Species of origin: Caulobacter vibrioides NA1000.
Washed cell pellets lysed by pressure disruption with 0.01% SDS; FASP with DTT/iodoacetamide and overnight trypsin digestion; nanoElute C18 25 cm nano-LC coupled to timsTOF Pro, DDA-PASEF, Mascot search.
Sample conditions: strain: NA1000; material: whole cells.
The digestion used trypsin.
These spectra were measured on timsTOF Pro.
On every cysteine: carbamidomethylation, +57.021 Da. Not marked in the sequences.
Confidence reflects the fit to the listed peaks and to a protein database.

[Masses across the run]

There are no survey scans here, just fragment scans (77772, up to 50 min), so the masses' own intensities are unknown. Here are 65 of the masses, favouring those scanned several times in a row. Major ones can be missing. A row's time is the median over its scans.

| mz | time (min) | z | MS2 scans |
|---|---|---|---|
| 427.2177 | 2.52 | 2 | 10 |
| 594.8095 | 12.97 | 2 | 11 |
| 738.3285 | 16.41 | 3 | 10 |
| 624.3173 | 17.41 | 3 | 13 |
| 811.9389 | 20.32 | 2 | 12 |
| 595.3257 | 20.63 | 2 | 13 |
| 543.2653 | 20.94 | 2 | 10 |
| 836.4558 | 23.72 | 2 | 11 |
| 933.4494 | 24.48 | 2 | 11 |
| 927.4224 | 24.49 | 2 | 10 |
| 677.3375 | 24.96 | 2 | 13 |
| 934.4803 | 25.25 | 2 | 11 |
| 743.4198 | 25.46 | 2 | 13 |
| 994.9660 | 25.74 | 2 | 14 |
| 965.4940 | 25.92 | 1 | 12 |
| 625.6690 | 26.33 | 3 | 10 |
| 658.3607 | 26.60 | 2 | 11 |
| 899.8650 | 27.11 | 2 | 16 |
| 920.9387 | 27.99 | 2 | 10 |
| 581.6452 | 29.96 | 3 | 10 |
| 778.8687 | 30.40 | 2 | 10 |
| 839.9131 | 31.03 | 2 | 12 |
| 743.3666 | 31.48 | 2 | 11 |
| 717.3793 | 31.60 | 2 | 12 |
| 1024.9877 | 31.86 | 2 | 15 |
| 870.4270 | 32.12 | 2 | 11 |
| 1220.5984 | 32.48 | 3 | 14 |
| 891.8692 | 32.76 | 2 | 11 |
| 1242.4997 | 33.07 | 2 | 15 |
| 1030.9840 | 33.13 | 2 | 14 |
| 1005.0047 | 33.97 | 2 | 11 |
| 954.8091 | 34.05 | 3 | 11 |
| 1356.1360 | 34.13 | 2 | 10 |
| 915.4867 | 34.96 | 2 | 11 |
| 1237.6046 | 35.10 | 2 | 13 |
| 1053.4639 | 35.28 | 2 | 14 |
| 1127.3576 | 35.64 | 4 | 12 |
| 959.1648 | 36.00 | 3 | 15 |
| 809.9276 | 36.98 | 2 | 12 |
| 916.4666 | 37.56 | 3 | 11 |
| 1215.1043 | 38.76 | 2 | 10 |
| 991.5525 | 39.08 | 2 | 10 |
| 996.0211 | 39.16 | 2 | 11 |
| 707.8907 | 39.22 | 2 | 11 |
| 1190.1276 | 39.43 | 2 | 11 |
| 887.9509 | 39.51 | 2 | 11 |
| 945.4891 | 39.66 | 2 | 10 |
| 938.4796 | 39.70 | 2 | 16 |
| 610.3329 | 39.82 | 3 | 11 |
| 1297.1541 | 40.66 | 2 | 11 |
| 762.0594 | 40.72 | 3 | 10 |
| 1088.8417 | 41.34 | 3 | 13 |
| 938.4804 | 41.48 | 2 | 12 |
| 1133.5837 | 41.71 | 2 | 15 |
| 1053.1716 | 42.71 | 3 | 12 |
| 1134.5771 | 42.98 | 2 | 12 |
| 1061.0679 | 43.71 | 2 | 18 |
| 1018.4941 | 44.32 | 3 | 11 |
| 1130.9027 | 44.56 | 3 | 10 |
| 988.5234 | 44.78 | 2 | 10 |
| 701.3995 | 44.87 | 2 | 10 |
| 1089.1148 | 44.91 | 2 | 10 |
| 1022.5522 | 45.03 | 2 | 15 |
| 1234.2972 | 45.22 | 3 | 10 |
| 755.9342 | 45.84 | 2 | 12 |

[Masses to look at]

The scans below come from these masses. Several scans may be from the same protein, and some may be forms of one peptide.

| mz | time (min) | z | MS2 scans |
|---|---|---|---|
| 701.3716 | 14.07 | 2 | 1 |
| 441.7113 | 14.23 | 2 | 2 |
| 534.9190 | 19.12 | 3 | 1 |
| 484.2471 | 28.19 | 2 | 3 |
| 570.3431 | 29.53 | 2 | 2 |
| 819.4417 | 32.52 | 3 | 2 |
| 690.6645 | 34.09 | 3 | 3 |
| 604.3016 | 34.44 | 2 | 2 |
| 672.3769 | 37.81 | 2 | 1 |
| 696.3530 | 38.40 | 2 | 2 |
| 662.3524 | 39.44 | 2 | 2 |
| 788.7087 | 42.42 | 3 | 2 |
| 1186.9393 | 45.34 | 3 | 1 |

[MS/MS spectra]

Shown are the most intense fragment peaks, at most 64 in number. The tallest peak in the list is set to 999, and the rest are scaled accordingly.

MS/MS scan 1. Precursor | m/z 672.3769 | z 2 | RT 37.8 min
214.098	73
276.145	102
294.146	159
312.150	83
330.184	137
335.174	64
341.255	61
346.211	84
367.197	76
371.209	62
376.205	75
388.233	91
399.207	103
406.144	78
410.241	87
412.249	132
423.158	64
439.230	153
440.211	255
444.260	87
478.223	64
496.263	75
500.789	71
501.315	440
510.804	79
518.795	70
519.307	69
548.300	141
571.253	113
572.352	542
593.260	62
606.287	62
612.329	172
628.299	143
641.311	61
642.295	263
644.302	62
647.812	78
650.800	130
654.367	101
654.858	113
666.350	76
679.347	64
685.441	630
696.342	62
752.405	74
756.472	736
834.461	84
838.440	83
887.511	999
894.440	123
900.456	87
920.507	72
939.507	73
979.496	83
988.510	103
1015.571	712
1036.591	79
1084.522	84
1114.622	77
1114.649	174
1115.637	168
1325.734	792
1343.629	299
Sequences that fit:
1. QTVQMALALNVR [secure]
From: Carbamoyl phosphate synthase large chain (carB, Q9A4D6)
Identified fragments:
- y3-NH3, 371.209
- y3, 388.233
- b4-H2O, 439.230
- b4-NH3, 440.211
- y8 2+, 444.260
- y4, 501.315
- b5-NH3, 571.253
- y5, 572.352
- b6-H2O, 641.311
- b6-NH3, 642.295
- y6, 685.441
- y7, 756.472
- y8, 887.511
- b9-NH3, 939.507
- y9, 1015.571
- y10, 1114.649

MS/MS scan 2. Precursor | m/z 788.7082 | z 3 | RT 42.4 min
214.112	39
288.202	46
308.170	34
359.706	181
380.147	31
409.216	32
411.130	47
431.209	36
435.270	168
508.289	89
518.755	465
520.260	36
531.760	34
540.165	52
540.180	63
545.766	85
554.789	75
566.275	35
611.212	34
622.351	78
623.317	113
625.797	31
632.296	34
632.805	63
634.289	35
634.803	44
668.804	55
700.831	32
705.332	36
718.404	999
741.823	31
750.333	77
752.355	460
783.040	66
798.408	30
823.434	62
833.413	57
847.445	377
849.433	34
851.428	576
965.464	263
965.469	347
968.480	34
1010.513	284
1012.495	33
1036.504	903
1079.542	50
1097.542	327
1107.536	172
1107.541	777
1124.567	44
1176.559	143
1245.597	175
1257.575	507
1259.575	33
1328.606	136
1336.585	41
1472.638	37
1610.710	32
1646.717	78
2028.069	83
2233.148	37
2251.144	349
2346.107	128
Sequences that fit:
1. HGLTVDEVNAACSYEPWFLR [secure]
From: Carbamoyl phosphate synthase large chain (carB, Q9A4D6)
Identified fragments:
- y2, 288.202
- b3, 308.170
- y5 2+, 359.706
- internal SYE, 380.147
- b4, 409.216
- internal CSY, 411.130
- internal PWF, 431.209
- y3, 435.270
- b5, 508.289
- b10 2+, 518.755
- b11-NH3 2+, 545.766
- b6, 623.317
- b12 2+, 634.289
- b13-H2O 2+, 668.804
- y5, 718.404
- b14-H2O 2+, 750.333
- b7, 752.355
- p-NH3 3+, 783.040
- a8, 823.434
- b8-H2O, 833.413
- y6, 847.445
- b8, 851.428
- b9, 965.469
- y7, 1010.513
- b10, 1036.504
- y8-H2O, 1079.542
- y8, 1097.542
- b11, 1107.541
- y9, 1257.575
- y10, 1328.606
- b13-H2O, 1336.585
- b15, 1646.717

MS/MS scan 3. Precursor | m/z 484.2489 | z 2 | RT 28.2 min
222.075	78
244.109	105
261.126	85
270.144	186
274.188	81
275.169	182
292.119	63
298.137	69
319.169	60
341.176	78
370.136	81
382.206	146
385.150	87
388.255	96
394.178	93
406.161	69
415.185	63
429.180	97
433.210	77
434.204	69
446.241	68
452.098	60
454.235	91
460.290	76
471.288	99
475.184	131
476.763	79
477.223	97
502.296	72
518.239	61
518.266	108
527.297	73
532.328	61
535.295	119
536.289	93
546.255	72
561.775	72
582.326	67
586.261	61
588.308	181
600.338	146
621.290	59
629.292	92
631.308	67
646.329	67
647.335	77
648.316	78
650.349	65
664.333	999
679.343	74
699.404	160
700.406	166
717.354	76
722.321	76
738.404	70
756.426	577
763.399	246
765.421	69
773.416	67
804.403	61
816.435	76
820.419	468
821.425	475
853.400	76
Sequences that fit:
1. FGVEM[Oxidation]IGAK [secure]
From: Carbamoyl phosphate synthase large chain (carB, Q9A4D6)
Identified fragments:
- y3, 275.169
- y7 2+, 382.206
- y4, 388.255
- b4, 433.210
- y5-CH4SO, 471.288
- y5-NH3, 518.266
- y5, 535.295
- y6-CH4SO, 600.338
- y6-H2O, 646.329
- y6, 664.333
- y7-CH4SO, 699.404
- y8-CH4SO, 756.426
- y7, 763.399
- y8, 820.419
- y8 isotope, 821.425

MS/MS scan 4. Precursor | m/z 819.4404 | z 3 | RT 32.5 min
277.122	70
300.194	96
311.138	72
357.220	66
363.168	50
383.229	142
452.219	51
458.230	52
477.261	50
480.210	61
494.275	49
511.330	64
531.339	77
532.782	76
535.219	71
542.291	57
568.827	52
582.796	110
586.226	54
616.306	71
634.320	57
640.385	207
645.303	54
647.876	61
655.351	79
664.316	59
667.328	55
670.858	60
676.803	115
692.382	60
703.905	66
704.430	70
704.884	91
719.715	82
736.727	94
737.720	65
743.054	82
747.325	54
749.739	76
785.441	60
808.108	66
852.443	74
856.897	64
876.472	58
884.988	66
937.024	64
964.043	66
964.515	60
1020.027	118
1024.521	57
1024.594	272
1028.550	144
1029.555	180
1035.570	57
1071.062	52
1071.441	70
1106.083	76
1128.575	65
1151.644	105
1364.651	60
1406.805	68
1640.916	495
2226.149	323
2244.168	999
Sequences that fit:
1. VLSTEGTQAYLAAQGVQVEHVKK [secure]
From: Carbamoyl phosphate synthase large chain (carB, Q9A4D6)
Identified fragments:
- b3, 300.194
- internal QAY, 363.168
- b4-H2O, 383.229
- internal EHVK, 494.275
- y4, 511.330
- y5, 640.385
- y13 2+, 703.905
- y20 3+, 719.715
- y14 2+, 785.441
- y16-NH3 2+, 876.472
- y16 2+, 884.988
- y18 2+, 964.043
- y19-NH3 2+, 1020.027
- y19 2+, 1028.550
- y10, 1151.644
- y13, 1406.805
- y15, 1640.916
- y21-H2O, 2226.149
- y21, 2244.168

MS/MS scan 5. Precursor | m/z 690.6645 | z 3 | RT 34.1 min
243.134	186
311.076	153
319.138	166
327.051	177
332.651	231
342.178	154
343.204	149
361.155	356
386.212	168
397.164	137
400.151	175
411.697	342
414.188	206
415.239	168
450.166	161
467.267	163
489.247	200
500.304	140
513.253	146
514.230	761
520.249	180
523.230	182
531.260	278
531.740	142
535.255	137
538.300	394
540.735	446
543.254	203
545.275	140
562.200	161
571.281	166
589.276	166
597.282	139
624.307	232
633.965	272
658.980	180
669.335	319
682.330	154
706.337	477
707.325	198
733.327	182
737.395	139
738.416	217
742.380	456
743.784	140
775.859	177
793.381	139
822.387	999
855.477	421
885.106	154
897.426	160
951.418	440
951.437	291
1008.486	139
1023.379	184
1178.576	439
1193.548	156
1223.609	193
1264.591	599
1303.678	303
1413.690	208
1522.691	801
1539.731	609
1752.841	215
Sequences that fit:
1. GLM[Oxidation]NVQFAIEEPHSDNPR [secure]
From: Carbamoyl phosphate synthase large chain (carB, Q9A4D6)
Identified fragments:
- internal IE, 243.134
- internal NVQ, 342.178
- internal M[Oxidation]NV, 361.155
- y3, 386.212
- y7 2+, 411.697
- b4-H2O, 414.188
- internal NVQF, 489.247
- b5-H2O, 513.253
- b5-NH3, 514.230
- b5, 531.260
- y9-H2O 2+, 531.740
- y9 2+, 540.735
- y10 2+, 597.282
- y16 3+, 633.965
- p-CH4SO 3+, 669.335
- y12 2+, 706.337
- y6-H2O, 707.325
- y7, 822.387
- y8, 951.437
- y10, 1193.548
- y11, 1264.591
- y13-NH3, 1522.691
- y13, 1539.731
- y15, 1752.841

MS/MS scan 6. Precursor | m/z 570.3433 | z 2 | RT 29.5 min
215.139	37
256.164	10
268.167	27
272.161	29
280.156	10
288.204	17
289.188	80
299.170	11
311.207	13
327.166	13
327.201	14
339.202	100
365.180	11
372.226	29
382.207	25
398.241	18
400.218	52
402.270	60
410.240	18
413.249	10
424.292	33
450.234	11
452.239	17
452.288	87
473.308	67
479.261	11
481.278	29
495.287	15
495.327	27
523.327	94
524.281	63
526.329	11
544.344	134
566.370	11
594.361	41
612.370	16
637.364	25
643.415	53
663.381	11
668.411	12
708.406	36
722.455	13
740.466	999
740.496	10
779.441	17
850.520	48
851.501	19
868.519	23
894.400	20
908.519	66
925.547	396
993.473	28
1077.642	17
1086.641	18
Sequences that fit:
1. TIGQPVAAIAAK [secure]
From: Carbamoyl phosphate synthase large chain (carB, Q9A4D6)
Identified fragments:
- b2, 215.139
- internal AAI, 256.164
- internal PVA, 268.167
- b3, 272.161
- y3, 289.188
- internal IGQ, 299.170
- internal AAIA, 327.201
- internal PVAA, 339.202
- a4, 372.226
- b4-H2O, 382.207
- b4, 400.218
- y4, 402.270
- internal PVAAI, 452.288
- y5, 473.308
- b5-H2O, 479.261
- internal PVAAIA, 523.327
- y6, 544.344
- y7, 643.415
- y8, 740.466
- b9, 851.501
- y9, 868.519
- y10-NH3, 908.519
- y10, 925.547

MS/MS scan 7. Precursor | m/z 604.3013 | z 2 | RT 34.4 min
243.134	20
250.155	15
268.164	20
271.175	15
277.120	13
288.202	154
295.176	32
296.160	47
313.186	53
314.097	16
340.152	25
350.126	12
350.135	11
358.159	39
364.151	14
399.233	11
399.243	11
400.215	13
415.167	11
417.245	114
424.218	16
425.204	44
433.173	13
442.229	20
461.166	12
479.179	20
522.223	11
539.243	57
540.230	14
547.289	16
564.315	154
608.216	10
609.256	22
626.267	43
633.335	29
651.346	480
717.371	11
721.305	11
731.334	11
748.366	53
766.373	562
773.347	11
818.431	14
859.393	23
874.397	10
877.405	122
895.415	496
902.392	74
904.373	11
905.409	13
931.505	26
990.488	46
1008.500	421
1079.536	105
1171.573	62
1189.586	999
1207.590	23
Sequences that fit:
1. QALEDSFEIR [secure]
From: Carbamoyl phosphate synthase large chain (carB, Q9A4D6)
Identified fragments:
- internal LE, 243.134
- y2-NH3, 271.175
- internal FE, 277.120
- y2, 288.202
- b3-H2O, 295.176
- b3-NH3, 296.160
- b3, 313.186
- internal LED-H2O, 340.152
- internal DSF, 350.135
- internal LED, 358.159
- internal SFE, 364.151
- y3-H2O, 399.233
- y3-NH3, 400.215
- y3, 417.245
- b4-H2O, 424.218
- b4-NH3, 425.204
- b4, 442.229
- internal EDSF, 479.179
- b5-H2O, 539.243
- b5-NH3, 540.230
- y4-NH3, 547.289
- y4, 564.315
- y5-H2O, 633.335
- y5, 651.346
- y6-H2O, 748.366
- y6, 766.373
- b7-H2O, 773.347
- y7-H2O, 877.405
- y7, 895.415
- b8-H2O, 902.392
- y8-H2O, 990.488
- y8, 1008.500
- y9, 1079.536
- p, 1207.590

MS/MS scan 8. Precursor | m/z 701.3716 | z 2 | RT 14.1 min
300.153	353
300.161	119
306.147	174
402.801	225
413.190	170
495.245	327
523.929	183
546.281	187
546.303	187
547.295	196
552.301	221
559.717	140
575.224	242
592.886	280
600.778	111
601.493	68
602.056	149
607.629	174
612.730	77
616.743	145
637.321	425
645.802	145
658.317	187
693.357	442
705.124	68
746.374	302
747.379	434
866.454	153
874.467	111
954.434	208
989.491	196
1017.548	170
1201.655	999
Sequences that fit:
1. AEVIDKAEDRQK [secure]
From: Carbamoyl phosphate synthase large chain (carB, Q9A4D6)
Identified fragments:
- b3, 300.153
- y8 2+, 495.245
- y5-NH3, 658.317
- y6, 746.374
- y7, 874.467
- b9-NH3, 954.434
- y8, 989.491
- y10, 1201.655

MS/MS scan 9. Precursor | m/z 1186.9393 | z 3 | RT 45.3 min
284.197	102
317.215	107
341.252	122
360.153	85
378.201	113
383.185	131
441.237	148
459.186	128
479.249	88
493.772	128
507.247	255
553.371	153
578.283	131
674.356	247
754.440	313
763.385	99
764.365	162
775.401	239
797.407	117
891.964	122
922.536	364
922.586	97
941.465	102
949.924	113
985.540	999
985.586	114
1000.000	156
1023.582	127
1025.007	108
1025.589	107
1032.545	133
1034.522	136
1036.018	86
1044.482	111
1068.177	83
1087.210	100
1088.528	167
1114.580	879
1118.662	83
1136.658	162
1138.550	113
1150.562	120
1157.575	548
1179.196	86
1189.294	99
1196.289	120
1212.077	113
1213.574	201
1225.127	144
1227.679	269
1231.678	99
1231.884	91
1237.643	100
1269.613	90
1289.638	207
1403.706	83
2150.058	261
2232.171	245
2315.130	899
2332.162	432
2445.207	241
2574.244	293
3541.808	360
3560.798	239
Sequences that fit:
1. IILVNSNPATIM[Oxidation]TDPDVADATYIEPITPEMVAK [probable]
From: Carbamoyl phosphate synthase large chain (carB, Q9A4D6)
Identified fragments:
- y3, 317.215
- internal TYI, 378.201
- internal EPIT, 441.237
- internal TYIE, 507.247
- b5, 553.371
- y6, 674.356
- b7, 754.440
- y7, 775.401
- b9, 922.536
- y9, 985.540
- b10, 1023.582
- y10, 1114.580
- b11-H2O, 1118.662
- b11, 1136.658
- y21 2+, 1138.550
- y22 2+, 1212.077
- y11, 1227.679
- b22-NH3, 2315.130
- b22, 2332.162
- b23, 2445.207
- b24, 2574.244

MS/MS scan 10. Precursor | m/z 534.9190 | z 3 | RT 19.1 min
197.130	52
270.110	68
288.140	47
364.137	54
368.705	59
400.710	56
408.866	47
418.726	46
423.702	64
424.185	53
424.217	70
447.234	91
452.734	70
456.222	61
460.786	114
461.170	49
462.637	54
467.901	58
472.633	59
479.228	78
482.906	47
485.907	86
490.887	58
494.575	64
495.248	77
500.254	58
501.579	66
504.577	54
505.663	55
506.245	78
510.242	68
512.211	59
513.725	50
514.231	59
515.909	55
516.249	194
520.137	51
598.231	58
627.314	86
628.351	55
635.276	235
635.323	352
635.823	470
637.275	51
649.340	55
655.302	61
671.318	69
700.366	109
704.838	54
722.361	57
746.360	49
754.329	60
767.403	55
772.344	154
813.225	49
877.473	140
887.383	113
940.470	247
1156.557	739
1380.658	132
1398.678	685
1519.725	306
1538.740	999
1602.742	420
Sequences that fit:
1. GM[Oxidation]EIIRDHEAMER [secure]
From: Carbamoyl phosphate synthase large chain (carB, Q9A4D6)
Identified fragments:
- b3-CH4SO, 270.110
- internal EAME, 461.170
- y4, 506.245
- y8-NH3 2+, 513.725
- y8-NH3 2+ isotope, 514.231
- y12 3+, 515.909
- y5, 635.276
- y10 2+, 635.323
- y10 2+ isotope, 635.823
- y6-H2O, 754.329
- b7-CH4SO, 767.403
- y6, 772.344
- y7, 887.383
- y9, 1156.557
- y11-H2O, 1380.658
- y11, 1398.678
- p, 1602.742

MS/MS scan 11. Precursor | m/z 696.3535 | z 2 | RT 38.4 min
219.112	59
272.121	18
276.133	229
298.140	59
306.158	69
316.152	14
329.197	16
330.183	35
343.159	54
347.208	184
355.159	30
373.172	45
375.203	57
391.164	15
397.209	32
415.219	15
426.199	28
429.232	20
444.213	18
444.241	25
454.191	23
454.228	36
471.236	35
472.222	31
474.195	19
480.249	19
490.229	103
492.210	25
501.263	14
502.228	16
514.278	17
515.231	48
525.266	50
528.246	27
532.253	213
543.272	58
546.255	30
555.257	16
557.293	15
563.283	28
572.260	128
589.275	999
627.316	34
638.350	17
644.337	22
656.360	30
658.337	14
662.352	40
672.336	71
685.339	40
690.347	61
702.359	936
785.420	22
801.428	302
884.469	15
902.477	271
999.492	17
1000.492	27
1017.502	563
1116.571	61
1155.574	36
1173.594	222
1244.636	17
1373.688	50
Sequences that fit:
1. FAGVDTVLGPEMR [secure]
From: Carbamoyl phosphate synthase large chain (carB, Q9A4D6)
Identified fragments:
- b2, 219.112
- b3, 276.133
- internal VDT-H2O, 298.140
- y2, 306.158
- internal VDT, 316.152
- internal AGVD, 343.159
- a4, 347.208
- internal GVDT, 373.172
- b4, 375.203
- internal LGPE, 397.209
- internal VDTV, 415.219
- internal DTVL, 429.232
- b5-H2O, 472.222
- b5, 490.229
- y4-NH3, 515.231
- y4, 532.253
- y5, 589.275
- a7, 662.352
- b7-H2O, 672.336
- y6-NH3, 685.339
- b7, 690.347
- y6, 702.359
- b8-H2O, 785.420
- y7, 801.428
- y8-H2O, 884.469
- y8, 902.477
- y9-H2O, 999.492
- y9, 1017.502
- y10, 1116.571
- y11-H2O, 1155.574
- y11, 1173.594
- y12, 1244.636

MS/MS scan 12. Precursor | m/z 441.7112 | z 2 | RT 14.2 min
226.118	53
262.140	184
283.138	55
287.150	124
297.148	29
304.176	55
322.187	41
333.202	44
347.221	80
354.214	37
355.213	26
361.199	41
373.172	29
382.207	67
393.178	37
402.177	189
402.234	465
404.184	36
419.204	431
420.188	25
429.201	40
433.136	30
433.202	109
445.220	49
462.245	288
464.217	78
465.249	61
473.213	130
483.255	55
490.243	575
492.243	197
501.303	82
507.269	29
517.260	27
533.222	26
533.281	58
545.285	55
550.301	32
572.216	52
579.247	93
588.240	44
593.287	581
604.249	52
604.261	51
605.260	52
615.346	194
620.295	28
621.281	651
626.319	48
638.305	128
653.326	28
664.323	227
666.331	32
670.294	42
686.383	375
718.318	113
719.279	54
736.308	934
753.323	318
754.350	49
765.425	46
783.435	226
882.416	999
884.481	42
Sequences that fit:
1. FRDAMDK [secure]
From: Carbamoyl phosphate synthase large chain (carB, Q9A4D6)
Identified fragments:
- y2, 262.140
- b2-NH3, 287.150
- b2, 304.176
- y3, 393.178
- b3-NH3, 402.177
- b3, 419.204
- internal DAMD, 433.136
- p-NH3 2+, 433.202
- a4, 462.245
- y4, 464.217
- b4-NH3, 473.213
- b4, 490.243
- y5, 579.247
- a5, 593.287
- b5-NH3, 604.249
- b5, 621.281
- y6-NH3, 718.318
- b6-NH3, 719.279
- b6, 736.308
- p, 882.416

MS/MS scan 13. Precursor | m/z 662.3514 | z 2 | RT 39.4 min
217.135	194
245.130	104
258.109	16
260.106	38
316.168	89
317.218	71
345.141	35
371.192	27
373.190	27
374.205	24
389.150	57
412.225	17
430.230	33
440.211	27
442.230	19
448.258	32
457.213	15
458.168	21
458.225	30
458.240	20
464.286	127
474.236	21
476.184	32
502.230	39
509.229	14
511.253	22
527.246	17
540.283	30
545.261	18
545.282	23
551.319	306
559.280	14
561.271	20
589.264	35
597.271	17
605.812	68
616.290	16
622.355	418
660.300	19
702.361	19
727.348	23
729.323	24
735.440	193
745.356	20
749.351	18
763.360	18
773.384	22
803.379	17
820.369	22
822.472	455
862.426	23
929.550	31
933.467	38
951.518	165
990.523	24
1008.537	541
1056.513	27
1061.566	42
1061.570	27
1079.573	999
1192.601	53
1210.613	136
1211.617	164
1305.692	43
Sequences that fit:
1. IMAGESLASFGLK [secure]
From: Carbamoyl phosphate synthase large chain (carB, Q9A4D6)
Identified fragments:
- a2, 217.135
- b2, 245.130
- internal AGE, 258.109
- internal MAG, 260.106
- b3, 316.168
- y3, 317.218
- internal AGES, 345.141
- b4, 373.190
- internal MAGE, 389.150
- y4, 464.286
- a5, 474.236
- b5, 502.230
- y5, 551.319
- a6, 561.271
- b6, 589.264
- y12 2+, 605.812
- y6, 622.355
- y7, 735.440
- b8, 773.384
- y8, 822.472
- y9, 951.518
- y10-H2O, 990.523
- y10, 1008.537
- y11-H2O, 1061.566
- y11, 1079.573
- y12-H2O, 1192.601
- y12, 1210.613
- y12 isotope, 1211.617

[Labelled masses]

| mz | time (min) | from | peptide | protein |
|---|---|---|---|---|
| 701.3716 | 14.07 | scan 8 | AEVIDKAEDRQK | carB |
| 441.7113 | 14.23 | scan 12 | FRDAMDK | carB |
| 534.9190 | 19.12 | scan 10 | GM[Oxidation]EIIRDHEAMER | carB |
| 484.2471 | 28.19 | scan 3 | FGVEM[Oxidation]IGAK | carB |
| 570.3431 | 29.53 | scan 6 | TIGQPVAAIAAK | carB |
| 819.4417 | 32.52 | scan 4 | VLSTEGTQAYLAAQGVQVEHVKK | carB |
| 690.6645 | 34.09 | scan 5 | GLM[Oxidation]NVQFAIEEPHSDNPR | carB |
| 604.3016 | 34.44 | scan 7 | QALEDSFEIR | carB |
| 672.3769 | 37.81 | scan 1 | QTVQMALALNVR | carB |
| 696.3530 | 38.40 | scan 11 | FAGVDTVLGPEMR | carB |
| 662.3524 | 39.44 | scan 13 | IMAGESLASFGLK | carB |
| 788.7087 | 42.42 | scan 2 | HGLTVDEVNAACSYEPWFLR | carB |
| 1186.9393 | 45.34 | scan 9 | IILVNSNPATIM[Oxidation]TDPDVADATYIEPITPEMVAK | carB |

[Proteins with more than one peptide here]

- Scans 1, 2, 3, 4, 5, 6, 7, 8, 9, 10, 11, 12 and 13: 13 peptides of Carbamoyl phosphate synthase large chain (carB, Q9A4D6). These scans cover residues 44-76, 111-138, 448-467, 736-748, 824-853, 873-897, 916-928, 997-1019 and 1047-1056 of its 1099 residues.